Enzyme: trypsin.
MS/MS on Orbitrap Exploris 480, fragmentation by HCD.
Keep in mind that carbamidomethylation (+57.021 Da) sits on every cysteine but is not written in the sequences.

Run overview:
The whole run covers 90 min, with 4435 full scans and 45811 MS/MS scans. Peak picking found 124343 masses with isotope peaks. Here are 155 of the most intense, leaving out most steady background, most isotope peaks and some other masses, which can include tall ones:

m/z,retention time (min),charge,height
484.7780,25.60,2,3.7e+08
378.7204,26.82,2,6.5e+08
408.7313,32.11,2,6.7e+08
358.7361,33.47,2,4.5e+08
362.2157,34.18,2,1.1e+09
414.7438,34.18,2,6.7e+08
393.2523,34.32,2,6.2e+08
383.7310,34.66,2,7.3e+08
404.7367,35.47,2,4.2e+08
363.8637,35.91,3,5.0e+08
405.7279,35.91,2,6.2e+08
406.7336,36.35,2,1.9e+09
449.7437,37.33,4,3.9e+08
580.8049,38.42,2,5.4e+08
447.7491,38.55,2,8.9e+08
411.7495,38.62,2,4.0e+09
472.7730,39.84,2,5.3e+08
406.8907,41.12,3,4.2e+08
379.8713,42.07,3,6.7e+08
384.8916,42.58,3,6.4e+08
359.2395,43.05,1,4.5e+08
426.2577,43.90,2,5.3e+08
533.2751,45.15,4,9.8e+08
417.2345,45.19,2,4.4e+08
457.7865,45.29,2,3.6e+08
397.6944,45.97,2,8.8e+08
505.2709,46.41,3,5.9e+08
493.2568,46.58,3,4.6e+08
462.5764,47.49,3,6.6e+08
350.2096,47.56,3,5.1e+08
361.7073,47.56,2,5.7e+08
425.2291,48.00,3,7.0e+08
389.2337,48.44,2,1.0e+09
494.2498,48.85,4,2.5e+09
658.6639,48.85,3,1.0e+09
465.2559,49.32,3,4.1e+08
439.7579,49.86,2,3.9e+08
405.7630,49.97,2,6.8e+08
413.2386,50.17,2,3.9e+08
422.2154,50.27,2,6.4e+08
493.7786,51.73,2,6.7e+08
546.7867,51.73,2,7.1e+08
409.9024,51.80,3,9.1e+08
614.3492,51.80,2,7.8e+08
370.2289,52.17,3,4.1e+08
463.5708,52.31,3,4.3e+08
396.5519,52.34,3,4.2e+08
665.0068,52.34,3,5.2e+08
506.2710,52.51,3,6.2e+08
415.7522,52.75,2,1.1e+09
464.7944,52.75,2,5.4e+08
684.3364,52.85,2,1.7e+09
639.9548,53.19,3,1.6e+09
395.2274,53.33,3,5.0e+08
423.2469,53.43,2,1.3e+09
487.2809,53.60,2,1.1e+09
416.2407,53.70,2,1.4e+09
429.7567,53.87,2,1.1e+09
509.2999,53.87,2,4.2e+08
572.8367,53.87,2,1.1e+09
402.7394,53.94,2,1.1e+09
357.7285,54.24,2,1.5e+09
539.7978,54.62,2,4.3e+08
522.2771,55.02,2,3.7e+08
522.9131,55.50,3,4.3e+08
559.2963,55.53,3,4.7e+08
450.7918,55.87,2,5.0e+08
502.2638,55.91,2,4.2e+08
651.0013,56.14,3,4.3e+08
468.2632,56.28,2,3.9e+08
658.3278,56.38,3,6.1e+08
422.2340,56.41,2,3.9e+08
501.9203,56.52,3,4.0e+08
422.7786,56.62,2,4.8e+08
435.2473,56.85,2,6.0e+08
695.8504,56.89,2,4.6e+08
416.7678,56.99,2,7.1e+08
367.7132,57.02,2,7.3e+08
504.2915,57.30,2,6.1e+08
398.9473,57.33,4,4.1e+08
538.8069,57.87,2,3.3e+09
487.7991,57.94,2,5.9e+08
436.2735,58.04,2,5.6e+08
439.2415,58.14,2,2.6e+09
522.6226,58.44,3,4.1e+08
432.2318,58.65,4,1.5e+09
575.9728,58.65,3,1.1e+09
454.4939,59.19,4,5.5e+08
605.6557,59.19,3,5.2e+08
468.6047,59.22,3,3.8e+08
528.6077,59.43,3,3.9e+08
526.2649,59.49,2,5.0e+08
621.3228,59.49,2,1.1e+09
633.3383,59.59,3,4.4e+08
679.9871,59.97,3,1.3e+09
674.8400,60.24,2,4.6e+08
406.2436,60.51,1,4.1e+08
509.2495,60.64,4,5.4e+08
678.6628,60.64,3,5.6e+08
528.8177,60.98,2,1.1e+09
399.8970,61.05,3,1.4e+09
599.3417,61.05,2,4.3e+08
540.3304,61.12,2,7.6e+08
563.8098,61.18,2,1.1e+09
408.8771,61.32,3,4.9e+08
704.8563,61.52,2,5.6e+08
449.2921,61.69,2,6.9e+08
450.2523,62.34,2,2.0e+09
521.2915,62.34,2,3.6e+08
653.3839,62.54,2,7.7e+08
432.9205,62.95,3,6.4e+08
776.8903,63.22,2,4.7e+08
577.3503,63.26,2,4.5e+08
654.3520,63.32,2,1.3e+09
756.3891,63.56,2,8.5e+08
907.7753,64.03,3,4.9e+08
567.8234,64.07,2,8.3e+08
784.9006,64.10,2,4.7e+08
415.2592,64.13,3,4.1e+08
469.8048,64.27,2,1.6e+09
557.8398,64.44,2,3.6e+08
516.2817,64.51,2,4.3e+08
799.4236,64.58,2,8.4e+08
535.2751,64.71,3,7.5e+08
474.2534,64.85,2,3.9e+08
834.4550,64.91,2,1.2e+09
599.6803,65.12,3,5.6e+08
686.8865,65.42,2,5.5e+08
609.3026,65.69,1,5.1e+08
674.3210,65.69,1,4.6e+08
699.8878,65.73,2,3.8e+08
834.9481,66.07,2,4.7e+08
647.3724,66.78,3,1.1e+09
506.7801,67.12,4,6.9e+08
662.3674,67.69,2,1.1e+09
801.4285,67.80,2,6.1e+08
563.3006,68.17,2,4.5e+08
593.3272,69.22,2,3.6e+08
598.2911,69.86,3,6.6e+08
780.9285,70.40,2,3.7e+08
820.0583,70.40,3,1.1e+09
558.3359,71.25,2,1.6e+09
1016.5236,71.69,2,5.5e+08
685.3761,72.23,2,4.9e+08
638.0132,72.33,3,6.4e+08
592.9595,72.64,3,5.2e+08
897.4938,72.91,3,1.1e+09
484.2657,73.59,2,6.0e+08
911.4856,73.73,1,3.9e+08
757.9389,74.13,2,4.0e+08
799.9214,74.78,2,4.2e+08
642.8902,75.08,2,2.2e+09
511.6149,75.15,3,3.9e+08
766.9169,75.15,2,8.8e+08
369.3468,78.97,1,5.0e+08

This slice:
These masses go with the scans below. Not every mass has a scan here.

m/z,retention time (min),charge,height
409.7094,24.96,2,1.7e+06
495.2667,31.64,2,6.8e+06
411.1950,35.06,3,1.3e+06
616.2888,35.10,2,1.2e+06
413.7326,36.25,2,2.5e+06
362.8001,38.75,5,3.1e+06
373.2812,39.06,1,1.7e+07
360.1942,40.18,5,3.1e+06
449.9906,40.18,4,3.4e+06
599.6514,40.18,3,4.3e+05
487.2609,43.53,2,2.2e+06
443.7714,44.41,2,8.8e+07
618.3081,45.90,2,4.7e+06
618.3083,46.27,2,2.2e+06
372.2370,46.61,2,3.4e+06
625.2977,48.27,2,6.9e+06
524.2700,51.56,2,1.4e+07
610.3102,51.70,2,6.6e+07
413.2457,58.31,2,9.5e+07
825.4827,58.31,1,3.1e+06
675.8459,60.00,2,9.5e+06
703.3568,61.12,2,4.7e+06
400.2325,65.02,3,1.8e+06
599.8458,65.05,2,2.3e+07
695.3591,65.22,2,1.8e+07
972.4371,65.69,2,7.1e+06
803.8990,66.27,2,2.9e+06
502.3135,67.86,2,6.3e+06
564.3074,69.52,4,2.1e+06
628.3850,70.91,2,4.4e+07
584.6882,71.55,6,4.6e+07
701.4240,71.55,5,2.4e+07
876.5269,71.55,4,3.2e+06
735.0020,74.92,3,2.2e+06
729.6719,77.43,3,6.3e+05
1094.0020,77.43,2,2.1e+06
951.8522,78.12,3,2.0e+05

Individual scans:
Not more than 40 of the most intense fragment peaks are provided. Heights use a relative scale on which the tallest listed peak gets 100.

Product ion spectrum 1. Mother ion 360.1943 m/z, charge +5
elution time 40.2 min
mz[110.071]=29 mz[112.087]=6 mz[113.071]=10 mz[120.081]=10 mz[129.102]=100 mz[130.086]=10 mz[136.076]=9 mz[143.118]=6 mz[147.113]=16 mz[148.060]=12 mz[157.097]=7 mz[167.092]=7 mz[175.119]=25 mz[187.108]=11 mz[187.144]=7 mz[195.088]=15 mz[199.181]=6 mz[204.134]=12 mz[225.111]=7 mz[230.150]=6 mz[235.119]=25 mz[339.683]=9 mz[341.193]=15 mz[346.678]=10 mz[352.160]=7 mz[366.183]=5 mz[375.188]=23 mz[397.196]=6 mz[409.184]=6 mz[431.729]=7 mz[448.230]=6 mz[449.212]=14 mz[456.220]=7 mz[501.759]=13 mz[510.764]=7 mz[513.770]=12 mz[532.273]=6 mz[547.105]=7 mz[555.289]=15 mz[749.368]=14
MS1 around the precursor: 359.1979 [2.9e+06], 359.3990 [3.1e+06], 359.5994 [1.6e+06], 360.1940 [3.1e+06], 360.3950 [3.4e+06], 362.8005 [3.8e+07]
Explained peaks: 147.113 is y1 | 204.134 is y2 | 341.193 is y3 | 456.220 is y4 | 555.289 is y5 | 346.678 is y6 2+ | 749.368 is y7 | 375.188 is y7 2+ | 431.729 is y8 2+ | 510.764 is y10 2+ | 230.150 is b2 | 339.683 is b6 2+ | 129.102 is y1-H2O | 130.086 is y1-NH3 | 187.108 is y2-NH3 | 366.183 is y7-H2O 2+ | 501.759 is y10-H2O 2+ | 352.160 is int(HVN[Deamidated]) | 409.184 is int(GHVD) | 449.212 is int(PHVN[Deamidated]) | 110.071 is Imm-H
Ranking:
  TKPHVN[Deamidated]VGTIGHVDHGK, highly likely, 95%

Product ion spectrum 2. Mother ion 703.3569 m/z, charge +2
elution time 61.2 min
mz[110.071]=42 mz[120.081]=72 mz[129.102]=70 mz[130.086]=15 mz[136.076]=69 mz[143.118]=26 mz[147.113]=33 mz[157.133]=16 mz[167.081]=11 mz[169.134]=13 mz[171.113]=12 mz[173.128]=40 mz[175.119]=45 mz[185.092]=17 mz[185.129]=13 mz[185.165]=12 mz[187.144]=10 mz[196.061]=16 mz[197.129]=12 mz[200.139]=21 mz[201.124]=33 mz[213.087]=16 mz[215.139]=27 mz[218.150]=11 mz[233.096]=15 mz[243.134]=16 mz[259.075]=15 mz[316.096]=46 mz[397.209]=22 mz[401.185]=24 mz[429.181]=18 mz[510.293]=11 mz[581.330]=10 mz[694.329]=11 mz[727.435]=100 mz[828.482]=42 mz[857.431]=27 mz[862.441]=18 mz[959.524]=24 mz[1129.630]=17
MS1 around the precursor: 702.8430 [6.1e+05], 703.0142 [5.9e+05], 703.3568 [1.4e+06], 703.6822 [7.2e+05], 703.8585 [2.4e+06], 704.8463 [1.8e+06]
Explained peaks: 147.113 is y1 | 218.150 is y2 | 727.435 is y7 | 828.482 is y8 | 959.524 is y9 | 1129.630 is y11 | 129.102 is y1-H2O | 130.086 is y1-NH3 | 200.139 is y2-H2O | 201.124 is y2-NH3 | 213.087 is b2-CH4SO | 259.075 is b2-H2O | 316.096 is b3-H2O | 429.181 is b4-H2O | 397.209 is int(PGLE) | 510.293 is int(PGLEL) | 581.330 is int(PGLELA)
Ranking:
  EM[Oxidation]GLMTPGLELAK, almost certain, 99%

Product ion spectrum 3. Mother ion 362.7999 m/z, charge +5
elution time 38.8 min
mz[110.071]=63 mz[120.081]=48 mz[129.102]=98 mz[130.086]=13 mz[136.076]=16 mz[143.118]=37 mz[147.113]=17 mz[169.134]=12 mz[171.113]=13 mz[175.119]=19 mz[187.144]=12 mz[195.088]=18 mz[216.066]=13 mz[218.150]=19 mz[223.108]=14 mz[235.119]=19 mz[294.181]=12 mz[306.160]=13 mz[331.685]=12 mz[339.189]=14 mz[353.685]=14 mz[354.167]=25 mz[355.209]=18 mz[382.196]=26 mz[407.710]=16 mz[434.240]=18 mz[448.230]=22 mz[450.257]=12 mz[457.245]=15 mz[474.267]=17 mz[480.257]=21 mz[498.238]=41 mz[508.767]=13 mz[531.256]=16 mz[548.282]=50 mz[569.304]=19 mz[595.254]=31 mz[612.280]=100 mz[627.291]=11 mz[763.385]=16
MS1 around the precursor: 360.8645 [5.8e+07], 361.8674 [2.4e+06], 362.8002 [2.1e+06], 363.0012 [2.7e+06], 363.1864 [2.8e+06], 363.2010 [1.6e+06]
Explained peaks: -
Ranking: no reliable match

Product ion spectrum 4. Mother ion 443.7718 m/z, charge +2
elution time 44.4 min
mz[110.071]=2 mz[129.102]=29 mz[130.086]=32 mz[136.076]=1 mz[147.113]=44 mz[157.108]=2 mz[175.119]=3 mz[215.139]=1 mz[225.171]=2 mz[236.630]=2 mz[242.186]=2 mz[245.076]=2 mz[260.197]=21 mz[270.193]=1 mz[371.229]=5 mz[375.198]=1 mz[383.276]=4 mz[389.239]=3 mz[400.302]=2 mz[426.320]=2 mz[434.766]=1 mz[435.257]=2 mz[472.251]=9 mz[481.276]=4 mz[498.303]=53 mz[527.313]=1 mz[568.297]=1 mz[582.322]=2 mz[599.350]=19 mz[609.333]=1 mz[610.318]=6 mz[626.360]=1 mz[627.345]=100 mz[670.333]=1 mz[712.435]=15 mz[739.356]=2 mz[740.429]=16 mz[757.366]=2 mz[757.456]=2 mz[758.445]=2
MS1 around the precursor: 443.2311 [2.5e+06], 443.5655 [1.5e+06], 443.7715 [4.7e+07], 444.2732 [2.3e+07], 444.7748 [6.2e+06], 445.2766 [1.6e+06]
Explained peaks: 147.113 is y1 | 260.197 is y2 | 389.239 is y3 | 270.193 is b2 | 383.276 is b3 | 498.303 is b4 | 627.345 is b5 | 740.429 is b6 | 129.102 is y1-H2O | 130.086 is y1-NH3 | 242.186 is y2-H2O | 371.229 is y3-H2O | 481.276 is b4-NH3 | 609.333 is b5-H2O | 610.318 is b5-NH3 | 599.350 is a5 | 712.435 is a6 | 434.766 is precursor-H2O 2+ | 435.257 is precursor-NH3 2+ | 245.076 is int(DE)
Ranking:
  RIIDEIK, more likely than not, 75%
  RLIDELK, less likely, 20%
The I/L forms fit the peaks equally well.

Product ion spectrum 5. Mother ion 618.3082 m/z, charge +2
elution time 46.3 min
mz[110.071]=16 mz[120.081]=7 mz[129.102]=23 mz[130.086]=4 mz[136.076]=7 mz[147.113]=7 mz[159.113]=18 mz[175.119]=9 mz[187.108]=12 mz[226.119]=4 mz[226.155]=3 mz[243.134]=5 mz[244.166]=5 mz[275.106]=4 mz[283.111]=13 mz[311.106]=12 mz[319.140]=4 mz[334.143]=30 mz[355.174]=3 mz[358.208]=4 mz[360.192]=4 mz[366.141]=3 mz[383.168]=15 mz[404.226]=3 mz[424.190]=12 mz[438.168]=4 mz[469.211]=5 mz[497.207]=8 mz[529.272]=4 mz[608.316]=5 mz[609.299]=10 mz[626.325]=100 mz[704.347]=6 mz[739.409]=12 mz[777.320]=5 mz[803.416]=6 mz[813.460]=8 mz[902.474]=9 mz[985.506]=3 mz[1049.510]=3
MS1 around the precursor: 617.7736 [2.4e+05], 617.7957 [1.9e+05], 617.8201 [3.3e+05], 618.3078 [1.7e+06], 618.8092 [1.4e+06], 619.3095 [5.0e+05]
Explained peaks: 147.113 is y1 | 244.166 is y2 | 358.208 is y3 | 529.272 is y5 | 626.325 is y6 | 739.409 is y7 | 902.474 is y8 | 1049.510 is y9 | 187.108 is b2 | 334.143 is b3 | 497.207 is b4 | 129.102 is y1-H2O | 130.086 is y1-NH3 | 226.155 is y2-H2O | 985.506 is y9-CH4SO | 159.113 is a2 | 469.211 is a4 | 609.299 is precursor-H2O 2+ | 283.111 is int(M[Oxidation]Y-CO) | 311.106 is int(M[Oxidation]Y) | 383.168 is int(PGNN) | 424.190 is int(M[Oxidation]YI) | 136.076 is Imm-Y
Ranking:
  SVM[Oxidation]YIPGNNPK, almost certain, 99%
Probable second peptide in the scan: FGNIVYHGATR/2 at m/z 617.82, with 175.119 is y1 | 319.140 is b3 | 404.226 is y4 | 704.347 is y6 | 803.416 is y7

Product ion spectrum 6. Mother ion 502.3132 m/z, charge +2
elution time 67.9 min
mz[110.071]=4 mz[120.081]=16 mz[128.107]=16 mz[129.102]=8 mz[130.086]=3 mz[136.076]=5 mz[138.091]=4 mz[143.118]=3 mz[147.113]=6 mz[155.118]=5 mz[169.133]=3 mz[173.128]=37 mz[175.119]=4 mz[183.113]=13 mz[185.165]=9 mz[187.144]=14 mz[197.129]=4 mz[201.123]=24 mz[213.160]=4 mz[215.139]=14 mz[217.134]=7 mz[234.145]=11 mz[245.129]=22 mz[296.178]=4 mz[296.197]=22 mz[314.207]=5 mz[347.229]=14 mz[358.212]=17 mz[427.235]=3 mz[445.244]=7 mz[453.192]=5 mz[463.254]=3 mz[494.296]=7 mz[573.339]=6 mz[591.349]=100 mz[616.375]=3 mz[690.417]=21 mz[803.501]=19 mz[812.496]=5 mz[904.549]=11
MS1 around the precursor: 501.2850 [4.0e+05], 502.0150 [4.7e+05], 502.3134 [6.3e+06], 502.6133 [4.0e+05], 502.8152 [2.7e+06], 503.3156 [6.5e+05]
Explained peaks: 147.113 is y1 | 234.145 is y2 | 347.229 is y3 | 494.296 is y4 | 591.349 is y5 | 296.178 is y5 2+ | 690.417 is y6 | 803.501 is y7 | 904.549 is y8 | 201.123 is b2 | 314.207 is b3 | 129.102 is y1-H2O | 130.086 is y1-NH3 | 573.339 is y5-H2O | 183.113 is b2-H2O | 296.197 is b3-H2O | 173.128 is a2 | 169.133 is int(VP-CO) | 185.165 is int(LV-CO) | 187.144 is int(TL-CO) | 197.129 is int(VP) | 213.160 is int(LV) | 215.139 is int(TL) | 217.134 is int(PF-CO) | 245.129 is int(PF) | 358.212 is int(PFL) | 445.244 is int(PFLS) | 120.081 is Imm-F
Ranking:
  VTLVPFLSK, almost certain, 99%

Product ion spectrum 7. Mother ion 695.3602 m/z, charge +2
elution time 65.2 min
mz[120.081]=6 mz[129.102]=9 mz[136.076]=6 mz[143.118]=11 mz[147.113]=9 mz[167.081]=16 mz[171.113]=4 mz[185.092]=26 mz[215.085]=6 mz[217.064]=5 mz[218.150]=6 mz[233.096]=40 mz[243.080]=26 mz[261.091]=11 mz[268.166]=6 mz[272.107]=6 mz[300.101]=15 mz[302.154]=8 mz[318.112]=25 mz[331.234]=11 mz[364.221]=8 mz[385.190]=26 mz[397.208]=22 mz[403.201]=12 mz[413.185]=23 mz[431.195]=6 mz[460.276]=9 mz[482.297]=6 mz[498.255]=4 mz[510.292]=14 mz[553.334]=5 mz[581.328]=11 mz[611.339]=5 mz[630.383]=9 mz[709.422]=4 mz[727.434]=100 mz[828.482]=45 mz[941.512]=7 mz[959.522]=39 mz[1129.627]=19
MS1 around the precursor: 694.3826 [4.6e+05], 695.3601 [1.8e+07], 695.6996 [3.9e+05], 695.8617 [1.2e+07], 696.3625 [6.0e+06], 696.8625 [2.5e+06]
Compared with scan 2, the neutral mass is about 15.99 Da lighter. Shared peaks include that scan's y1, y2, y7, y8, y9 and y11.
Explained peaks: 147.113 is y1 | 218.150 is y2 | 331.234 is y3 | 460.276 is y4 | 630.383 is y6 | 727.434 is y7 | 364.221 is y7 2+ | 828.482 is y8 | 959.522 is y9 | 1129.627 is y11 | 261.091 is b2 | 318.112 is b3 | 431.195 is b4 | 129.102 is y1-H2O | 709.422 is y7-H2O | 941.512 is y9-H2O | 243.080 is b2-H2O | 300.101 is b3-H2O | 413.185 is b4-H2O | 233.096 is a2 | 403.201 is a4 | 143.118 is int(GL-CO) | 171.113 is int(GL) | 268.166 is int(PGL) | 302.154 is int(MGL) | 397.208 is int(PGLE) | 510.292 is int(PGLEL) | 581.328 is int(PGLELA)
Ranking:
  EMGLMTPGLELAK, almost certain, 99%

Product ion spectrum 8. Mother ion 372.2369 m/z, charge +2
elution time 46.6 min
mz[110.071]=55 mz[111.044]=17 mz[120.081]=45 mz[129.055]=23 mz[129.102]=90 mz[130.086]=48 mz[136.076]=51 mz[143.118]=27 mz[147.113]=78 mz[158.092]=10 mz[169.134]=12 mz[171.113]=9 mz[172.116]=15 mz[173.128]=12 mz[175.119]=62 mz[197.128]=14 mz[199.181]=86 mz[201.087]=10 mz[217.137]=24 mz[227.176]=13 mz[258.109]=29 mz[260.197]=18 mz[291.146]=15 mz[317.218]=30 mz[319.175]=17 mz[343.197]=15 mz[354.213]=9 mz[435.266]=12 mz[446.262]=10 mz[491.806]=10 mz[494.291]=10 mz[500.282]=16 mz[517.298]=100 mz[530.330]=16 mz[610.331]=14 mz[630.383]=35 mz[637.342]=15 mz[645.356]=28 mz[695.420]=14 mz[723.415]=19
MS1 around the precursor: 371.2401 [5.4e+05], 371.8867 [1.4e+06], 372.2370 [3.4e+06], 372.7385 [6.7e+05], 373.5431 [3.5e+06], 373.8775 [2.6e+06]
Explained peaks: 147.113 is y1 | 260.197 is y2 | 317.218 is y3 | 446.262 is y4 | 517.298 is y5 | 630.383 is y6 | 227.176 is b2 | 129.102 is y1-H2O | 130.086 is y1-NH3 | 199.181 is a2 | 258.109 is int(AEG)
Ranking:
  LIAEGLK, almost certain, 99%

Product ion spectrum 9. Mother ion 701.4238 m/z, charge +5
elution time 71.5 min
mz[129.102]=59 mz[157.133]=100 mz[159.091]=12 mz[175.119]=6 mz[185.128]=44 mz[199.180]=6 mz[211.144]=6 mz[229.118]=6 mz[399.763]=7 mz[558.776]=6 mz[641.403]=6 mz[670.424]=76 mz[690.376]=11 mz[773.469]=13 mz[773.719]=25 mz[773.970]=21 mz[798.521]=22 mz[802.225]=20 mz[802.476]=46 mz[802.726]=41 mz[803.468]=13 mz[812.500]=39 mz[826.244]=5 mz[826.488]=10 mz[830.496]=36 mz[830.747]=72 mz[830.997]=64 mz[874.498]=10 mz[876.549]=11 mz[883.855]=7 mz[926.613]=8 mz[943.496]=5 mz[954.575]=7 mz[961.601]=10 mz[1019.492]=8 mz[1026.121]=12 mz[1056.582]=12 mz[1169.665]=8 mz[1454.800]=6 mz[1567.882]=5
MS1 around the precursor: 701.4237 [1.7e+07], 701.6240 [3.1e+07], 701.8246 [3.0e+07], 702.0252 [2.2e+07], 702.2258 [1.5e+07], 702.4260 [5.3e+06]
Explained peaks: 175.119 is y1 | 670.424 is y6 | 798.521 is y7 | 399.763 is y7 2+ | 926.613 is y8 | 812.500 is y14 2+ | 876.549 is y15 2+ | 961.601 is y17 2+ | 641.403 is y17 3+ | 1026.121 is y18 2+ | 185.128 is b2 | 157.133 is a2 | 211.144 is int(PL) | 229.118 is int(LD) | 159.091 is Imm-W
Ranking:
  ALLDGTVFRAPVLVEGIKPLVTTWKKPITIAR, highly likely, 90%

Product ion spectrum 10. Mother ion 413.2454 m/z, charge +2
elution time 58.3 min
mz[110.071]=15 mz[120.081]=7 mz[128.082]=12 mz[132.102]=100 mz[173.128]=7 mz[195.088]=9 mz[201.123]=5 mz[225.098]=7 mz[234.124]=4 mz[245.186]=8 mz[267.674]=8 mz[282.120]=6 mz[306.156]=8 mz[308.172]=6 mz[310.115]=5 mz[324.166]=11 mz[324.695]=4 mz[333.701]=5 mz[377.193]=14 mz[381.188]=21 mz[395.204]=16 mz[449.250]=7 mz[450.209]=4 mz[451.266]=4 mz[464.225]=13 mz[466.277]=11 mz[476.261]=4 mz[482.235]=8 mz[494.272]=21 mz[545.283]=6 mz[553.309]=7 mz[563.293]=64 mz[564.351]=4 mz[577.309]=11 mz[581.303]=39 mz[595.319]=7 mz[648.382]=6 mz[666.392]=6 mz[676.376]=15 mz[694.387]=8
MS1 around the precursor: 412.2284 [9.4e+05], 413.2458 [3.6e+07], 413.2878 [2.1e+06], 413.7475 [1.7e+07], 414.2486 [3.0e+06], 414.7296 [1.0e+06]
Explained peaks: 132.102 is y1 | 245.186 is y2 | 324.166 is b3 | 381.188 is b4 | 494.272 is b5 | 581.303 is b6 | 694.387 is b7 | 306.156 is b3-H2O | 476.261 is b5-H2O | 563.293 is b6-H2O | 676.376 is b7-H2O | 466.277 is a5 | 553.309 is a6 | 666.392 is a7 | 173.128 is int(LS-CO) | 195.088 is int(HG) | 201.123 is int(LS) | 225.098 is int(SH) | 282.120 is int(SHG) | 308.172 is int(HGL) | 395.204 is int(SHGL) | 110.071 is Imm-H
Ranking:
  VSHGLSLL, almost certain, 99%

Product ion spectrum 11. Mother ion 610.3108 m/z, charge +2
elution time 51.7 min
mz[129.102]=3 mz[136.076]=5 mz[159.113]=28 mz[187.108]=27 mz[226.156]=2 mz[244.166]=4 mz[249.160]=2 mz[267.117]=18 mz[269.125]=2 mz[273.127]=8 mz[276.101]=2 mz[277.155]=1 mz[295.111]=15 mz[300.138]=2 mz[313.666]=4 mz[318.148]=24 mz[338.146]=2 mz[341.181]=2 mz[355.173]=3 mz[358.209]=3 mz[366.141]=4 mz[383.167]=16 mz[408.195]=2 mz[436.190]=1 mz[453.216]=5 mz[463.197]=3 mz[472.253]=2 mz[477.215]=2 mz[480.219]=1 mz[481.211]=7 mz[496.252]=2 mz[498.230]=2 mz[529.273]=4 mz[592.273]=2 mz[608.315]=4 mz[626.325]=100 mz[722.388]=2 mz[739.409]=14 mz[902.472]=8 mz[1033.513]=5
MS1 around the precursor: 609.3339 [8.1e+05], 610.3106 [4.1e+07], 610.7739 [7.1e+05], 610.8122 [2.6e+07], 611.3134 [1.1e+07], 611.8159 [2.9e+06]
Against scan 5, this peptide measures about 15.99 Da lighter. Recurring here: scan 5's b2, y2, y3, y5, y6, y7 and y8. Shifted by that mass: scan 5's b3 to 318.148, b4 to 481.211, y9 to 1033.513.
Explained peaks: 244.166 is y2 | 358.209 is y3 | 472.253 is y4 | 529.273 is y5 | 626.325 is y6 | 313.666 is y6 2+ | 739.409 is y7 | 902.472 is y8 | 1033.513 is y9 | 187.108 is b2 | 318.148 is b3 | 481.211 is b4 | 129.102 is y1-H2O | 226.156 is y2-H2O | 341.181 is y3-NH3 | 722.388 is y7-NH3 | 300.138 is b3-H2O | 463.197 is b4-H2O | 159.113 is a2 | 453.216 is a4 | 249.160 is int(YI-CO) | 267.117 is int(MY-CO) | 269.125 is int(PGN) | 277.155 is int(YI) | 295.111 is int(MY) | 383.167 is int(PGNN) | 408.195 is int(MYI) | 480.219 is int(PGNNP) | 136.076 is Imm-Y
Ranking:
  SVMYIPGNNPK, almost certain, 99%

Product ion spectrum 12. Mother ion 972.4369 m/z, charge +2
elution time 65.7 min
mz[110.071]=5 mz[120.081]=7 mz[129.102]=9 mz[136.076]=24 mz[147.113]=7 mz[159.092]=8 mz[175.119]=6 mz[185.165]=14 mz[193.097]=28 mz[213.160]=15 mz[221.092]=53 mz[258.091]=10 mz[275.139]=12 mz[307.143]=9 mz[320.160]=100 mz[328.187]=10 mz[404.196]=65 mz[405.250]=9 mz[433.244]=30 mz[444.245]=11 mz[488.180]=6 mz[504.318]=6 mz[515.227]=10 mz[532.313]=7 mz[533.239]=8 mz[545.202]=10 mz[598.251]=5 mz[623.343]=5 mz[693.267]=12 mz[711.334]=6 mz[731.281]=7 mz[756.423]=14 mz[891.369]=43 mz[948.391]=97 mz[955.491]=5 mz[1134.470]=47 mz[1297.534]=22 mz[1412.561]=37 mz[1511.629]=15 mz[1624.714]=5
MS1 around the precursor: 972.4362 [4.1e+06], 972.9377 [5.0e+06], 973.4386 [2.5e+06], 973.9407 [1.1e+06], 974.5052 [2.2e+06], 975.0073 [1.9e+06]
Explained peaks: 147.113 is y1 | 307.143 is y2 | 404.196 is y3 | 533.239 is y4 | 693.267 is y5 | 891.369 is y7 | 948.391 is y8 | 1134.470 is y9 | 1297.534 is y10 | 1412.561 is y11 | 1511.629 is y12 | 1624.714 is y13 | 221.092 is b2 | 320.160 is b3 | 433.244 is b4 | 532.313 is b5 | 129.102 is y1-H2O | 515.227 is y4-H2O | 193.097 is a2 | 405.250 is a4 | 504.318 is a5 | 185.165 is int(VL-CO) | 213.160 is int(VL) | 258.091 is int(PC) | 328.187 is int(LVD) | 488.180 is int(PTCE) | 136.076 is Imm-Y | 159.092 is Imm-W
Ranking:
  GYVLVDYWGPTCEPCK, almost certain, 99%

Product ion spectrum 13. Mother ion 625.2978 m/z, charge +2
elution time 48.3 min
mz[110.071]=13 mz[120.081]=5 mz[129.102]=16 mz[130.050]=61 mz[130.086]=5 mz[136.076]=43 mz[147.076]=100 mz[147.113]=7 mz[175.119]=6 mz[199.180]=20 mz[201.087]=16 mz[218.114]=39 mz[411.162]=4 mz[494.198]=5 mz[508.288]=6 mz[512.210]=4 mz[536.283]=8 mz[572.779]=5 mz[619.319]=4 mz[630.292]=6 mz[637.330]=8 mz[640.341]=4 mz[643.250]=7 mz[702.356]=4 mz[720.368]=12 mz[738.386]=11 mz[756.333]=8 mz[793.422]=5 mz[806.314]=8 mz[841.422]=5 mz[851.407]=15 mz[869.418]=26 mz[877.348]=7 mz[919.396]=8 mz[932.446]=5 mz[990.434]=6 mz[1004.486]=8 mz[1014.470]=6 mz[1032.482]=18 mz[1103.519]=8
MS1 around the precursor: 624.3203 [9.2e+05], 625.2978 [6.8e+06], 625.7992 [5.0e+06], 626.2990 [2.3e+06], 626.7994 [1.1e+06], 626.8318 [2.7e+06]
Explained peaks: 147.076 is y1 | 218.114 is y2 | 536.283 is b5 | 637.330 is b6 | 869.418 is b8 | 1032.482 is b9 | 1103.519 is b10 | 130.050 is y1-NH3 | 201.087 is y2-NH3 | 619.319 is b6-H2O | 720.368 is b7-H2O | 851.407 is b8-H2O | 1014.470 is b9-H2O | 199.180 is a2 | 508.288 is a5 | 841.422 is a8 | 1004.486 is a9 | 411.162 is int(GDHT) | 110.071 is Imm-H | 136.076 is Imm-Y
Ranking:
  IIGDHTTMYAQ, almost certain, 98%

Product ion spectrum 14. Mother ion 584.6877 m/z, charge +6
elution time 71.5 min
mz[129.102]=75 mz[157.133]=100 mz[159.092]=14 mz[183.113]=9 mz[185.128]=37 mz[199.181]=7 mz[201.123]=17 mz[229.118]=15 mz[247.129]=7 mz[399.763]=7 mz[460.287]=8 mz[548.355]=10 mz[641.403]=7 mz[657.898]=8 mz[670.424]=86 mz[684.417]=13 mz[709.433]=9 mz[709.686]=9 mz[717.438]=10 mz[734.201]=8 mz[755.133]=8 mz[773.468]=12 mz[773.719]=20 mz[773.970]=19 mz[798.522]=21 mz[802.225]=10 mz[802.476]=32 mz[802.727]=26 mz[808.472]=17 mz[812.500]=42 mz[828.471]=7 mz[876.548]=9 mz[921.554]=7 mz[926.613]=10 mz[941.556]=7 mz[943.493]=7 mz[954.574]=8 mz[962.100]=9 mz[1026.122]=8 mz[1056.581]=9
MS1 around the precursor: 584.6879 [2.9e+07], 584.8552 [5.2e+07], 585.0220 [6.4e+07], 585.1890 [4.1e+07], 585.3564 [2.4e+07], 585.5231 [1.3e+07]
The same neutral mass as scan 9, in a different charge state and at about the same time. The peaks in common include that scan's y6, y7, y7 2+, y8, y14 2+, y15 2+, y17 3+ and y18 2+.
Explained peaks: 460.287 is y4 | 670.424 is y6 | 798.522 is y7 | 399.763 is y7 2+ | 926.613 is y8 | 657.898 is y11 2+ | 812.500 is y14 2+ | 876.548 is y15 2+ | 641.403 is y17 3+ | 1026.122 is y18 2+ | 684.417 is y18 3+ | 717.438 is y19 3+ | 755.133 is y20 3+ | 185.128 is b2 | 157.133 is a2 | 183.113 is int(TV-H2O) | 201.123 is int(TV) | 229.118 is int(LD) | 159.092 is Imm-W
Ranking:
  ALLDGTVFRAPVLVEGIKPLVTTWKKPITIAR, highly likely, 90%

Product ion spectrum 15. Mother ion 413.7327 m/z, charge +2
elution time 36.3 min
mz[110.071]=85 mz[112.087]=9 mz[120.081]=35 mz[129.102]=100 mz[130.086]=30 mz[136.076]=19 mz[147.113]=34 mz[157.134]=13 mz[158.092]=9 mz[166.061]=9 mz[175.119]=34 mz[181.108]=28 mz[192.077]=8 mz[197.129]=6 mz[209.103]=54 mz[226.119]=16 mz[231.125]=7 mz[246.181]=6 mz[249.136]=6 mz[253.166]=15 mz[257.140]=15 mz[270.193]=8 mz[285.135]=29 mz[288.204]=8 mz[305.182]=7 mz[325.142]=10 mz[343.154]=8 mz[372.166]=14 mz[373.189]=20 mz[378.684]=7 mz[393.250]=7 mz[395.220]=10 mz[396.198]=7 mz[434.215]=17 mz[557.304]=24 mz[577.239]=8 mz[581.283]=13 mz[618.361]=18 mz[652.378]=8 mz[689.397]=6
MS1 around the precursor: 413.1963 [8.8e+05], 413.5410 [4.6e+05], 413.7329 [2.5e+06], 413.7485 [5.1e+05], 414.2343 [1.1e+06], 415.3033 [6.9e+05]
Explained peaks: 147.113 is y1 | 246.181 is y2 | 393.250 is y3 | 618.361 is y5 | 689.397 is y6 | 209.103 is b2 | 434.215 is b4 | 581.283 is b5 | 129.102 is y1-H2O | 130.086 is y1-NH3 | 181.108 is a2 | 226.119 is int(PQ) | 373.189 is int(PQF) | 110.071 is Imm-H | 120.081 is Imm-F
Ranking:
  HAPQFVK, almost certain, 98%

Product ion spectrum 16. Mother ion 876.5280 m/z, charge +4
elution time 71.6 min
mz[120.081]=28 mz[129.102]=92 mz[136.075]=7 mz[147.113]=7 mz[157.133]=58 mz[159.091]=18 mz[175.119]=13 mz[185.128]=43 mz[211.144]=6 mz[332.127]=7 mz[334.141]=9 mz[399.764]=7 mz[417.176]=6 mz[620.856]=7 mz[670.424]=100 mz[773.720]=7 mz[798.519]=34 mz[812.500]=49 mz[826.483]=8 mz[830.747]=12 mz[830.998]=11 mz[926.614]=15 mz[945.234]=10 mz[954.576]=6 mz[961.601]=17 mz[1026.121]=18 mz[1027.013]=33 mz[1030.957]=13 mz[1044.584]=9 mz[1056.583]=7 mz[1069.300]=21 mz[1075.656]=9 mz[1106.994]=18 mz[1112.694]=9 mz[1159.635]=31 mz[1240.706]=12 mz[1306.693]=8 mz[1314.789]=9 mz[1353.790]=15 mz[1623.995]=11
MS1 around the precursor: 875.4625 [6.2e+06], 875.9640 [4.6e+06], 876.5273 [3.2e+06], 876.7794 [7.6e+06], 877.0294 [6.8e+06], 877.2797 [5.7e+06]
Same neutral mass as scan 9, at another charge and at about the same time. Recurring here: scan 9's y1, y6, y7, y7 2+, y8, y14 2+, y17 2+ and y18 2+.
Explained peaks: 175.119 is y1 | 670.424 is y6 | 798.519 is y7 | 399.764 is y7 2+ | 926.614 is y8 | 1112.694 is y9 | 1314.789 is y11 | 1623.995 is y14 | 812.500 is y14 2+ | 961.601 is y17 2+ | 1026.121 is y18 2+ | 1075.656 is y19 2+ | 1030.957 is y28 3+ | 1069.300 is y29 3+ | 1106.994 is y30 3+ | 185.128 is b2 | 1044.584 is b10 | 1240.706 is b12 | 620.856 is b12 2+ | 1353.790 is b13 | 945.234 is b26 3+ | 157.133 is a2 | 211.144 is int(PL) | 120.081 is Imm-F | 159.091 is Imm-W
Ranking:
  ALLDGTVFRAPVLVEGIKPLVTTWKKPITIAR, highly likely, 90%

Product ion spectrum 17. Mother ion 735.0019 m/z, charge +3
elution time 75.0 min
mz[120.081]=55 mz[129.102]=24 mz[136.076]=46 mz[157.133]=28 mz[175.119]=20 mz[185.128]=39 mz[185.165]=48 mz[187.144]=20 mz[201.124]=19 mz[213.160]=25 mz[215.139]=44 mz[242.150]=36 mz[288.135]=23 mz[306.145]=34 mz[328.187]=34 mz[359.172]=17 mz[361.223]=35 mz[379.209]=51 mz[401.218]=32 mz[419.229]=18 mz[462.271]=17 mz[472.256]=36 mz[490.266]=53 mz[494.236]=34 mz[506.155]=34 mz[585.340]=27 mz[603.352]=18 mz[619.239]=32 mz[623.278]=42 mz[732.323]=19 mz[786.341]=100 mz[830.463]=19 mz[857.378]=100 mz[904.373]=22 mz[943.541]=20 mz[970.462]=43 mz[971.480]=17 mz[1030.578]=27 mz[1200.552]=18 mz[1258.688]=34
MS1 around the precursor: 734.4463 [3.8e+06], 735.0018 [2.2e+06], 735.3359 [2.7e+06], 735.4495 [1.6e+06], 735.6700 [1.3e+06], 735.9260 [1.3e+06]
Explained peaks: 175.119 is y1 | 379.209 is y3 | 494.236 is y4 | 623.278 is y5 | 786.341 is y6 | 857.378 is y7 | 970.462 is y8 | 1200.552 is y10 | 506.155 is b4 | 619.239 is b5 | 732.323 is b6 | 904.373 is b8 | 157.133 is int(LA-CO) | 185.128 is int(LA) | 201.124 is int(VT) | 120.081 is Imm-F | 136.076 is Imm-Y
Ranking:
  DNM[Oxidation]EILGDVTELAYEDFGR, almost certain, 99%
Probable second peptide in the scan: VIDLSLIENVIDK/2 at m/z 735.93, with 213.160 is b2 | 328.187 is b3 | 830.463 is y7 | 943.541 is y8 | 1030.578 is y9 | 1258.688 is y11

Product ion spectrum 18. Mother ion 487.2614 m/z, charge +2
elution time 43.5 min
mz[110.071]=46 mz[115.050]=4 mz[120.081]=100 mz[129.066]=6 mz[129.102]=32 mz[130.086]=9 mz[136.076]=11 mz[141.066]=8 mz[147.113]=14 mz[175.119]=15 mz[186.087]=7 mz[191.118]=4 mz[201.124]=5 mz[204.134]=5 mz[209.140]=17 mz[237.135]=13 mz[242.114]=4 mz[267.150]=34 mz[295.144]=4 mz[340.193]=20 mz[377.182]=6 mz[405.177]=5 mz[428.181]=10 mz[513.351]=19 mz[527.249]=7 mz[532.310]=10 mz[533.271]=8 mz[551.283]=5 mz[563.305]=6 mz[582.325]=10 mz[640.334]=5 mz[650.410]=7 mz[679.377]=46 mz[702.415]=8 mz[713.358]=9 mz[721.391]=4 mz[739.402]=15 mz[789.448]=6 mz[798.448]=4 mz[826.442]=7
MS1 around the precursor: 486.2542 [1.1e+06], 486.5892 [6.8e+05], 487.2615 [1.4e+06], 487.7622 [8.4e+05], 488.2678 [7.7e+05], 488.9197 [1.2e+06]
Explained peaks: 147.113 is y1 | 582.325 is y5 | 679.377 is y6 | 340.193 is y6 2+ | 826.442 is y7 | 295.144 is b2 | 129.102 is y1-H2O | 130.086 is y1-NH3 | 267.150 is a2 | 242.114 is int(PGS) | 405.177 is int(PGSY) | 533.271 is int(PGSYK) | 120.081 is Imm-F | 136.076 is Imm-Y
Ranking:
  FFPGSYKK, almost certain, 98%

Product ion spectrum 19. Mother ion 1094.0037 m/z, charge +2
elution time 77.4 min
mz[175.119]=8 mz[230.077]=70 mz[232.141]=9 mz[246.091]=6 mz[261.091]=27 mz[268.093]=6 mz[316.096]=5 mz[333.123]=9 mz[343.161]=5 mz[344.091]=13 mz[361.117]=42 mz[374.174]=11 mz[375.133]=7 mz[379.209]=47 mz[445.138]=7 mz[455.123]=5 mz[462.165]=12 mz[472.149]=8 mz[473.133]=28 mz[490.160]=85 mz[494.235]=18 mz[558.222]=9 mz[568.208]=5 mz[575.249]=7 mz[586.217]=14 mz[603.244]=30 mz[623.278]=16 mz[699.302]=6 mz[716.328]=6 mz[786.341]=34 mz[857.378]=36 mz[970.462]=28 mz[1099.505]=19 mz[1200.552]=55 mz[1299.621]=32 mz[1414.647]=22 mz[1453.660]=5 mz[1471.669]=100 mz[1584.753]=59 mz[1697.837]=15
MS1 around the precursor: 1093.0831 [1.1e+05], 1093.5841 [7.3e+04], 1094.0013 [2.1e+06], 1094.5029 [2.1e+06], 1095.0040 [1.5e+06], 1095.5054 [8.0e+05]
Compared with scan 17, this peptide measures about 15.99 Da lighter. Shared peaks include scan 17's y1, y3, y4, y5, y6, y7, y8 and y10. Shifted by that mass: that scan's b4 to 490.160, b5 to 603.244, b6 to 716.328.
Explained peaks: 175.119 is y1 | 232.141 is y2 | 379.209 is y3 | 494.235 is y4 | 623.278 is y5 | 786.341 is y6 | 857.378 is y7 | 970.462 is y8 | 1099.505 is y9 | 1200.552 is y10 | 1299.621 is y11 | 1414.647 is y12 | 1471.669 is y13 | 1584.753 is y14 | 1697.837 is y15 | 230.077 is b2 | 361.117 is b3 | 490.160 is b4 | 603.244 is b5 | 716.328 is b6 | 1453.660 is y13-H2O | 344.091 is b3-NH3 | 472.149 is b4-H2O | 473.133 is b4-NH3 | 586.217 is b5-NH3 | 699.302 is b6-NH3 | 333.123 is a3 | 462.165 is a4 | 575.249 is a5 | 246.091 is int(NM) | 261.091 is int(ME) | 374.174 is int(MEI) | 375.133 is int(NME)
Ranking:
  DNMEILGDVTELAYEDFGR, almost certain, 98%

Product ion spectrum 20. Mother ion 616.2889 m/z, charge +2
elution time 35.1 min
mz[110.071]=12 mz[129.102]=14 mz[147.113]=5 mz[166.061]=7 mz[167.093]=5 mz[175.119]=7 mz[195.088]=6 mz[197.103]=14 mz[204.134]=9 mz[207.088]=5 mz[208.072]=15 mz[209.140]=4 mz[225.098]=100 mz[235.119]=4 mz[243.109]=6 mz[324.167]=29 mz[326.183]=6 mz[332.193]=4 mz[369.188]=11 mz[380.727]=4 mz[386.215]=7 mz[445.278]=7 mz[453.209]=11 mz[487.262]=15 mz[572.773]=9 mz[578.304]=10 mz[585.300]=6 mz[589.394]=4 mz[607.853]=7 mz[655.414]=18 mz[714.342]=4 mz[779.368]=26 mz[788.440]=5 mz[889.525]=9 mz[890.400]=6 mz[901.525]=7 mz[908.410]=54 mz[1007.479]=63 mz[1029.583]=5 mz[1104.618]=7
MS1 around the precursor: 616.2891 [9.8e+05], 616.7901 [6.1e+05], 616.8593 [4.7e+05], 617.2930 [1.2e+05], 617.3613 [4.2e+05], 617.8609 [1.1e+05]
Explained peaks: 175.119 is y1 | 386.215 is y3 | 487.262 is y4 | 779.368 is y6 | 908.410 is y7 | 1007.479 is y8 | 572.773 is y9 2+ | 225.098 is b2 | 324.167 is b3 | 453.209 is b4 | 369.188 is y3-NH3 | 890.400 is y7-H2O | 207.088 is b2-H2O | 197.103 is a2 | 110.071 is Imm-H
Ranking:
  SHVEYETPNR, almost certain, 99%

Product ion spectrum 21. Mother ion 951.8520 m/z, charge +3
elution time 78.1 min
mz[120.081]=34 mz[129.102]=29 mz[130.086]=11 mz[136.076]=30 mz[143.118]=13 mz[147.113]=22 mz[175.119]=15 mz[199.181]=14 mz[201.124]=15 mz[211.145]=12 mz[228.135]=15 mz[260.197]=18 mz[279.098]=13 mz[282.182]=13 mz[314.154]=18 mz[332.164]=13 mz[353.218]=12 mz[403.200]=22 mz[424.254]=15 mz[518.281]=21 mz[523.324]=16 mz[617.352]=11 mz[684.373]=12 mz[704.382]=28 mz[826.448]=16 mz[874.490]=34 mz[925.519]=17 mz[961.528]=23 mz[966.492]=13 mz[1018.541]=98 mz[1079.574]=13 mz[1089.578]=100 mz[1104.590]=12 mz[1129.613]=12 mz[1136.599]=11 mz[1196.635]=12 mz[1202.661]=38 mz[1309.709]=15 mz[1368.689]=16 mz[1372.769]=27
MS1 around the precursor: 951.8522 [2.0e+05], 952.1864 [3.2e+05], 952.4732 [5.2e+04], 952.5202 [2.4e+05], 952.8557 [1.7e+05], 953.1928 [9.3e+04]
Explained peaks: 147.113 is y1 | 260.197 is y2 | 518.281 is y4 | 617.352 is y5 | 704.382 is y6 | 874.490 is y8 | 961.528 is y9 | 1018.541 is y10 | 1089.578 is y11 | 1202.661 is y12 | 1372.769 is y14 | 201.124 is b2 | 332.164 is b3 | 403.200 is b4 | 684.373 is b7 | 826.448 is b9 | 925.519 is b10 | 1368.689 is b15 | 129.102 is y1-H2O | 130.086 is y1-NH3 | 314.154 is b3-H2O | 211.145 is int(PL) | 228.135 is int(GGI) | 282.182 is int(APL) | 353.218 is int(APLA) | 424.254 is int(PLAAA) | 523.324 is int(PLAAAV)
Ranking:
  ISMAPLAAAVAEEGGIGLIAGSGLSVEELK, almost certain, 99%

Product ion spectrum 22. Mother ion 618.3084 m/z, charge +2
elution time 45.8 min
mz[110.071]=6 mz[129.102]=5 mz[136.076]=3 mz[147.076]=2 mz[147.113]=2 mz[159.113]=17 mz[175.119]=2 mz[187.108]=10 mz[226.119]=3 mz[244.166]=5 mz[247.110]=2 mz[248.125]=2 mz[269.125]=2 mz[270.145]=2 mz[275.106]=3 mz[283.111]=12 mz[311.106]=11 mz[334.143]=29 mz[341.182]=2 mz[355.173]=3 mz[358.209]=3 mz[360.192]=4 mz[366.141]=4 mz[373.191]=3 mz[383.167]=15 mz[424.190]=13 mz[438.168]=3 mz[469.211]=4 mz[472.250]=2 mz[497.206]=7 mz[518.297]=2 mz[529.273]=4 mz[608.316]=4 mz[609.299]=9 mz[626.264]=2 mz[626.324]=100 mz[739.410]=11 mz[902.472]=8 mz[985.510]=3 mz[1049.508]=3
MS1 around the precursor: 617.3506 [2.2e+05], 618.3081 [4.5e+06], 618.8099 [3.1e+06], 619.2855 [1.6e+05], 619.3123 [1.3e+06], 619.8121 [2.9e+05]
Same precursor as scan 5. Shared peaks include that scan's y1, y2, y3, y5, y6, y7, y8 and y9.
Explained peaks: 147.113 is y1 | 244.166 is y2 | 358.209 is y3 | 472.250 is y4 | 529.273 is y5 | 626.324 is y6 | 739.410 is y7 | 902.472 is y8 | 1049.508 is y9 | 187.108 is b2 | 334.143 is b3 | 497.206 is b4 | 129.102 is y1-H2O | 341.182 is y3-NH3 | 985.510 is y9-CH4SO | 270.145 is b3-CH4SO | 159.113 is a2 | 469.211 is a4 | 609.299 is precursor-H2O 2+ | 247.110 is int(VM[Oxidation]) | 269.125 is int(PGN) | 283.111 is int(M[Oxidation]Y-CO) | 311.106 is int(M[Oxidation]Y) | 383.167 is int(PGNN) | 424.190 is int(M[Oxidation]YI) | 136.076 is Imm-Y
Ranking:
  SVM[Oxidation]YIPGNNPK, almost certain, 99%

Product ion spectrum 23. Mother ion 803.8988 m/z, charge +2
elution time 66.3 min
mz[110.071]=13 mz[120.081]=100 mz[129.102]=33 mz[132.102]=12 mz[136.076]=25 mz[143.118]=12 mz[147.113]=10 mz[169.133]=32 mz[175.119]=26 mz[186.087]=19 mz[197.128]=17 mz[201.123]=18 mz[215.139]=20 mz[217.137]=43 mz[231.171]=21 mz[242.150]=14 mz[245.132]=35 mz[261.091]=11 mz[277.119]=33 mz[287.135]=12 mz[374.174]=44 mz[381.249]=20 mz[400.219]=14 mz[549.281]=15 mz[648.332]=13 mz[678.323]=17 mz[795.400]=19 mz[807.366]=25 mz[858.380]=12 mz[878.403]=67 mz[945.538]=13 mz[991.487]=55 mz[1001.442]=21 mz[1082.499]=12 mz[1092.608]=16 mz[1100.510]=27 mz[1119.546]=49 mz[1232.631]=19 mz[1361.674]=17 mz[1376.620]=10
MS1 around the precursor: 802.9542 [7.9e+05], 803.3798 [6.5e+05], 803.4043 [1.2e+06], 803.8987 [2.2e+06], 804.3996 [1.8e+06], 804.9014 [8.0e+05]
Explained peaks: 175.119 is y1 | 549.281 is y5 | 678.323 is y6 | 807.366 is y7 | 878.403 is y8 | 991.487 is y9 | 1119.546 is y10 | 1232.631 is y11 | 1361.674 is y12 | 245.132 is b2 | 374.174 is b3 | 217.137 is a2 | 242.150 is int(IQ) | 261.091 is int(ME)
Ranking:
  LMEIQLAEEMGVSR selected as M+1, highly likely, 90%

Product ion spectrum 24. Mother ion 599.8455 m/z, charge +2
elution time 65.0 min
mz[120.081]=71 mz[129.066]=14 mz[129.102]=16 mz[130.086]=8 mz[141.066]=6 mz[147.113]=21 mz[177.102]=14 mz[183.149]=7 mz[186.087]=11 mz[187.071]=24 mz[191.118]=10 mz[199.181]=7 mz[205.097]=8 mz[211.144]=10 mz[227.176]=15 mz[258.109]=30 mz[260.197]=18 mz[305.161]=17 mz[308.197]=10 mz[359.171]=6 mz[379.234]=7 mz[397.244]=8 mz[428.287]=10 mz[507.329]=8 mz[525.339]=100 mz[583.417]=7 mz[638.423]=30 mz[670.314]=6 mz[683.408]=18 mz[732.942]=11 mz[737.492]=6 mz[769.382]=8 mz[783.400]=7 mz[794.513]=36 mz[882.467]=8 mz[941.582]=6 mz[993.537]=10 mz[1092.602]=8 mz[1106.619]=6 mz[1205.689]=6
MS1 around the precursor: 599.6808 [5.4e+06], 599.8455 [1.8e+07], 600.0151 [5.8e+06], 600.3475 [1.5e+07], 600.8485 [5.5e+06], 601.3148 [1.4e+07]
Explained peaks: 147.113 is y1 | 428.287 is y4 | 525.339 is y5 | 638.423 is y6 | 737.492 is y7 | 794.513 is y8 | 941.582 is y9 | 187.071 is b2 | 258.109 is b3 | 129.102 is y1-H2O | 130.086 is y1-NH3 | 177.102 is int(FG-CO) | 183.149 is int(LP-CO) | 205.097 is int(FG) | 211.144 is int(LP) | 308.197 is int(LPP) | 379.234 is int(PPIA) | 120.081 is Imm-F
Ranking:
  ADAFGVLPPIAK, almost certain, 98%

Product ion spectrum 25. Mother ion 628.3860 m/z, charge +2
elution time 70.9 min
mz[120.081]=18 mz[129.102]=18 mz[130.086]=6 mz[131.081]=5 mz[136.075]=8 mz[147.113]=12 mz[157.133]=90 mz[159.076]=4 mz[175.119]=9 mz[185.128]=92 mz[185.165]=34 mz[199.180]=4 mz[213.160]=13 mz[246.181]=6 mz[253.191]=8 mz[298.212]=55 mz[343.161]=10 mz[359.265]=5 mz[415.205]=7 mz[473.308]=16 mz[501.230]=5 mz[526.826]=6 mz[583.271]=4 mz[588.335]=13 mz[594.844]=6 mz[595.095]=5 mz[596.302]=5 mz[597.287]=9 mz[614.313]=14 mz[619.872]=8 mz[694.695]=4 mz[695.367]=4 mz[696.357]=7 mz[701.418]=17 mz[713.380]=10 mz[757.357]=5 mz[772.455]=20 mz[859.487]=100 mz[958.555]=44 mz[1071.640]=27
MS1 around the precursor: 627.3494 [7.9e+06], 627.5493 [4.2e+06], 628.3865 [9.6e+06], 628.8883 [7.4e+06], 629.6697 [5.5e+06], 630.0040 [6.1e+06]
Explained peaks: 147.113 is y1 | 246.181 is y2 | 359.265 is y3 | 473.308 is y4 | 588.335 is y5 | 701.418 is y6 | 772.455 is y7 | 859.487 is y8 | 958.555 is y9 | 1071.640 is y10 | 185.128 is b2 | 298.212 is b3 | 129.102 is y1-H2O | 130.086 is y1-NH3 | 157.133 is a2 | 619.872 is precursor-NH3 2+ | 131.081 is int(SA-CO) | 159.076 is int(SA) | 185.165 is int(LV-CO) | 213.160 is int(LV) | 343.161 is int(LDN)
Ranking:
  AILVSALDNLVK, almost certain, 99%

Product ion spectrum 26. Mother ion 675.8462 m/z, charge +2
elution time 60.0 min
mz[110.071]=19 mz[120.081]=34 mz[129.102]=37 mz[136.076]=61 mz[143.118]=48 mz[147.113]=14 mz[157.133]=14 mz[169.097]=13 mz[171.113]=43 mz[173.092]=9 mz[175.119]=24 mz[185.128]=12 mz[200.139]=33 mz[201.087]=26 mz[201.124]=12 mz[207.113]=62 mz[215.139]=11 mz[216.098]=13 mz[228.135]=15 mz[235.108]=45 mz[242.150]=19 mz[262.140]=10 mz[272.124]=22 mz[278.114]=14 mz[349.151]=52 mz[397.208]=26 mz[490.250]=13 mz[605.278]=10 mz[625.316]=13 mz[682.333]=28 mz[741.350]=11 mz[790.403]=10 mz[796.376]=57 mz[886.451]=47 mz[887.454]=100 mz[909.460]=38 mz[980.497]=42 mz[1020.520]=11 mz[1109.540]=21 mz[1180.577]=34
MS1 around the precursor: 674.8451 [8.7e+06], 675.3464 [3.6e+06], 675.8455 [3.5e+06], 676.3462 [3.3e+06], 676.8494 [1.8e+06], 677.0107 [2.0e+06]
Explained peaks: 175.119 is y1 | 625.316 is y5 | 682.333 is y6 | 796.376 is y7 | 909.460 is y8 | 980.497 is y9 | 1109.540 is y10 | 1180.577 is y11 | 171.113 is b2 | 242.150 is b3 | 143.118 is a2 | 272.124 is int(AEA) | 120.081 is Imm-F
Ranking:
  AVAEALNGFTAMR, almost certain, 99%

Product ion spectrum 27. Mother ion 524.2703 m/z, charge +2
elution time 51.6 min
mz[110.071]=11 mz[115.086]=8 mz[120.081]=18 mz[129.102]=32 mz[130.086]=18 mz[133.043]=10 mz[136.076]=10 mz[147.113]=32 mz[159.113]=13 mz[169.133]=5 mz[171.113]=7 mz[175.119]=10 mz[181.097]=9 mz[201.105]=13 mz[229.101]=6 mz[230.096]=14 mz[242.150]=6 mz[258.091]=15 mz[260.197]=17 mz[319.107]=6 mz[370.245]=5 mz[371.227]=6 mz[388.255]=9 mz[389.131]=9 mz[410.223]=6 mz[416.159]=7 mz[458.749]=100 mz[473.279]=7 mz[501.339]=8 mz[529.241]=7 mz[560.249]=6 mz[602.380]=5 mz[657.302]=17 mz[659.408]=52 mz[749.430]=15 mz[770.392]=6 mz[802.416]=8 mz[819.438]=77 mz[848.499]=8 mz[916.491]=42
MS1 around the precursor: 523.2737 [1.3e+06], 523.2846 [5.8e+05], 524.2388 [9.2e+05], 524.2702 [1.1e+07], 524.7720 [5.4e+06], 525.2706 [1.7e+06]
Explained peaks: 147.113 is y1 | 260.197 is y2 | 388.255 is y3 | 501.339 is y4 | 602.380 is y5 | 659.408 is y6 | 819.438 is y7 | 410.223 is y7 2+ | 916.491 is y8 | 458.749 is y8 2+ | 229.101 is b2 | 389.131 is b3 | 129.102 is y1-H2O | 130.086 is y1-NH3 | 370.245 is y3-H2O | 371.227 is y3-NH3 | 802.416 is y7-NH3 | 201.105 is a2 | 230.096 is int(PC-CO) | 242.150 is int(LQ) | 258.091 is int(PC) | 319.107 is int(CGT) | 416.159 is int(PCGT) | 529.241 is int(PCGTL) | 657.302 is int(PCGTLQ) | 133.043 is Imm-C(cam)
Ranking:
  MPCGTLQLK, almost certain, 99%

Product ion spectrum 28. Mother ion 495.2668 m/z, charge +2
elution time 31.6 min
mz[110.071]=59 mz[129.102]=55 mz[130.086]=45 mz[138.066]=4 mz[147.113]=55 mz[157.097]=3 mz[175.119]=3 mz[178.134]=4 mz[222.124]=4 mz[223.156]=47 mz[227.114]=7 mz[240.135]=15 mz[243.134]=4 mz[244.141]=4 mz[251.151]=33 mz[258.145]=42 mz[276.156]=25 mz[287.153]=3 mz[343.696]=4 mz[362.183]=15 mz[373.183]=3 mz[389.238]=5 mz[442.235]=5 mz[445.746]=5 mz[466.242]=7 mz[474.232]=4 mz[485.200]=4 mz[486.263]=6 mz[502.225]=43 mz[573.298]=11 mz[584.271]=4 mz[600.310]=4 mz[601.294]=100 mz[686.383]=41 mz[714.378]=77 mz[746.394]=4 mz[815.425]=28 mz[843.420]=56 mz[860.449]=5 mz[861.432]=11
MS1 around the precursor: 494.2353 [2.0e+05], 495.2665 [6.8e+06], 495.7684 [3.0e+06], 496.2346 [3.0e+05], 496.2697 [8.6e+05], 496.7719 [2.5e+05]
Explained peaks: 147.113 is y1 | 276.156 is y2 | 389.238 is y3 | 746.394 is y6 | 244.141 is b2 | 373.183 is b3 | 502.225 is b4 | 601.294 is b5 | 714.378 is b6 | 843.420 is b7 | 129.102 is y1-H2O | 130.086 is y1-NH3 | 258.145 is y2-H2O | 227.114 is b2-NH3 | 485.200 is b4-NH3 | 584.271 is b5-NH3 | 474.232 is a4 | 573.298 is a5 | 686.383 is a6 | 815.425 is a7 | 486.263 is precursor-H2O 2+ | 243.134 is int(IE)
Ranking:
  SREEVIEK, almost certain, 99%

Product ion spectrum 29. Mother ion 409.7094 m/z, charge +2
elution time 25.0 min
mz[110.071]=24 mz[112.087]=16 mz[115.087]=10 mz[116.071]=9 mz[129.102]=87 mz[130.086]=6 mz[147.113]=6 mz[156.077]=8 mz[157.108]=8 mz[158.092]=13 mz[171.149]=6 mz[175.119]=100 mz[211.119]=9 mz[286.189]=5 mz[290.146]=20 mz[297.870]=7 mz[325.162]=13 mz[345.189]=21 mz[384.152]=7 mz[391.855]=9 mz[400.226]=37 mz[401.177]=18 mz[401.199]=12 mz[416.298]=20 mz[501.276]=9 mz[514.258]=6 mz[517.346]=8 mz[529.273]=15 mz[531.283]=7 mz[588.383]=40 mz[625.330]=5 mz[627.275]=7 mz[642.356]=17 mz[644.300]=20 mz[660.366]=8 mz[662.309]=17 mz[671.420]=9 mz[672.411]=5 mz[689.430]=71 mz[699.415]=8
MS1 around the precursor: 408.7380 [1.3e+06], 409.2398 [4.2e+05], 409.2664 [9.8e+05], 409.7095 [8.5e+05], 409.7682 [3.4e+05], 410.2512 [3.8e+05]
Explained peaks: 175.119 is y1 | 290.146 is y2 | 662.309 is y6 | 400.226 is b4 | 529.273 is b5 | 644.300 is b6 | 157.108 is y1-H2O | 158.092 is y1-NH3 | 401.177 is y3-H2O | 627.275 is b6-NH3 | 501.276 is a5 | 401.199 is precursor-NH3 2+ | 112.087 is Imm-R-NH3
Ranking:
  RGVSEDR, almost certain, 98%

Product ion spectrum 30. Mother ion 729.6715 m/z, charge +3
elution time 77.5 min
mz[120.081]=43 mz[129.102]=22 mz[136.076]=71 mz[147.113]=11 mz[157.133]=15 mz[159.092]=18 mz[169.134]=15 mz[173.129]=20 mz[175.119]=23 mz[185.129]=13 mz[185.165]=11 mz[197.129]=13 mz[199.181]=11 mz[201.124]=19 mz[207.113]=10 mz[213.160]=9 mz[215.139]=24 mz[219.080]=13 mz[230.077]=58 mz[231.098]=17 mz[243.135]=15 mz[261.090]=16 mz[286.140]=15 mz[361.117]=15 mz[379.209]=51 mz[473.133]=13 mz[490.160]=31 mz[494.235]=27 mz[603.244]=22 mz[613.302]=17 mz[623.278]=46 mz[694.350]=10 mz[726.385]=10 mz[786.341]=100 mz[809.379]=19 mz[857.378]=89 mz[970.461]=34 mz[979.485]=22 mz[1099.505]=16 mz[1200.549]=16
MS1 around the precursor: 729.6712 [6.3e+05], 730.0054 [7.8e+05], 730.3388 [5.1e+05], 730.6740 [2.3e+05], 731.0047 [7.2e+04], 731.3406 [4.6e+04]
Same neutral mass as scan 19, at another charge and at about the same time. The peaks in common include scan 19's y3, y4, y5, y6, y7, y8, y9 and y10.
Explained peaks: 175.119 is y1 | 379.209 is y3 | 494.235 is y4 | 623.278 is y5 | 786.341 is y6 | 857.378 is y7 | 970.461 is y8 | 1099.505 is y9 | 1200.549 is y10 | 230.077 is b2 | 361.117 is b3 | 490.160 is b4 | 603.244 is b5 | 473.133 is b4-NH3 | 157.133 is int(LA-CO) | 173.129 is int(VT-CO) | 185.129 is int(LA) | 201.124 is int(VT) | 215.139 is int(EI-CO) | 231.098 is int(TE) | 243.135 is int(EI) | 261.090 is int(ME) | 286.140 is int(LGD) | 120.081 is Imm-F | 136.076 is Imm-Y
Ranking:
  DNMEILGDVTELAYEDFGR, almost certain, 99%

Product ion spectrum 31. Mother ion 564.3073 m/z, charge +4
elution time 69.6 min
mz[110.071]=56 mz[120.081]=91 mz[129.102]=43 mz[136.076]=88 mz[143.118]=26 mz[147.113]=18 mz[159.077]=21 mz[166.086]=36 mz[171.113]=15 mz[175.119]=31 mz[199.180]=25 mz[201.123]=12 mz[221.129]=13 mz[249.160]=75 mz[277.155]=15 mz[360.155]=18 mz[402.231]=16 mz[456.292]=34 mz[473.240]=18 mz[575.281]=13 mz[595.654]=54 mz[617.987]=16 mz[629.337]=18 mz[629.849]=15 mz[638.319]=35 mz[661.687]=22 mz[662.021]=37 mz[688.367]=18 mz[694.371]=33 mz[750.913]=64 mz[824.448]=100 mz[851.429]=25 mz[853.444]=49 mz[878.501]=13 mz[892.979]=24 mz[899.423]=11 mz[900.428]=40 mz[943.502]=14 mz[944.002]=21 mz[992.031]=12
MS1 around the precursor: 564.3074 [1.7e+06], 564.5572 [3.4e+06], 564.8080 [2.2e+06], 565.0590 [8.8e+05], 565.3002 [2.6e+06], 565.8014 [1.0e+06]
Explained peaks: 175.119 is y1 | 402.231 is y6 2+ | 629.849 is y10 2+ | 694.371 is y11 2+ | 750.913 is y12 2+ | 824.448 is y13 2+ | 892.979 is y14 2+ | 595.654 is y14 3+ | 943.502 is y15 2+ | 629.337 is y15 3+ | 992.031 is y16 2+ | 661.687 is y16 3+ | 159.077 is b2 | 143.118 is int(GI-CO) | 171.113 is int(GI) | 473.240 is int(EMLV) | 110.071 is Imm-H | 120.081 is Imm-F | 662.021 is y16 3+ iso1 | 944.002 is y15 2+ iso1
Ranking:
  TGIPTHFIELLNDREMLVR, almost certain, 99%

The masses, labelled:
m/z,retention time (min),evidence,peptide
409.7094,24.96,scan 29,RGVSEDR
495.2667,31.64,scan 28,SREEVIEK
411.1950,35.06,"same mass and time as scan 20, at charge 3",SHVEYETPNR
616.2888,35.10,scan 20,SHVEYETPNR
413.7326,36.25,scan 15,HAPQFVK
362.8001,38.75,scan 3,unknown
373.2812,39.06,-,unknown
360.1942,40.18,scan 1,TKPHVN[Deamidated]VGTIGHVDHGK
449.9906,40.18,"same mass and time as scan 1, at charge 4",TKPHVN[Deamidated]VGTIGHVDHGK
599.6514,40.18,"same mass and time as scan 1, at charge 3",TKPHVN[Deamidated]VGTIGHVDHGK
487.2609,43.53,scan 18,FFPGSYKK
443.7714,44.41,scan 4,RIIDEIK (I or L uncertain)
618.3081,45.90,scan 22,SVM[Oxidation]YIPGNNPK
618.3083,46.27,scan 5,SVM[Oxidation]YIPGNNPK
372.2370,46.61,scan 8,LIAEGLK
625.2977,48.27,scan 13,IIGDHTTMYAQ
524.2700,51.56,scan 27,MPCGTLQLK
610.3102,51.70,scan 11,SVMYIPGNNPK
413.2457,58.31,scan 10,VSHGLSLL
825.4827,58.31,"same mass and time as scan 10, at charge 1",VSHGLSLL
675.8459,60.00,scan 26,AVAEALNGFTAMR
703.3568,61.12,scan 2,EM[Oxidation]GLMTPGLELAK
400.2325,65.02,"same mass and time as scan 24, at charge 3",ADAFGVLPPIAK
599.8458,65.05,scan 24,ADAFGVLPPIAK
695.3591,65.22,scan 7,EMGLMTPGLELAK
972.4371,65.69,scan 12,GYVLVDYWGPTCEPCK
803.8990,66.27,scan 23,LMEIQLAEEMGVSR selected as M+1
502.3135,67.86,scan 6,VTLVPFLSK
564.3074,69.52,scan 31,TGIPTHFIELLNDREMLVR
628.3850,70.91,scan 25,AILVSALDNLVK
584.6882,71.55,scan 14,ALLDGTVFRAPVLVEGIKPLVTTWKKPITIAR
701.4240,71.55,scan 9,ALLDGTVFRAPVLVEGIKPLVTTWKKPITIAR
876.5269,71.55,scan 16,ALLDGTVFRAPVLVEGIKPLVTTWKKPITIAR
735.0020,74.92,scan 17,DNM[Oxidation]EILGDVTELAYEDFGR
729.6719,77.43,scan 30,DNMEILGDVTELAYEDFGR
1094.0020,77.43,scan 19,DNMEILGDVTELAYEDFGR
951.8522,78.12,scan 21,ISMAPLAAAVAEEGGIGLIAGSGLSVEELK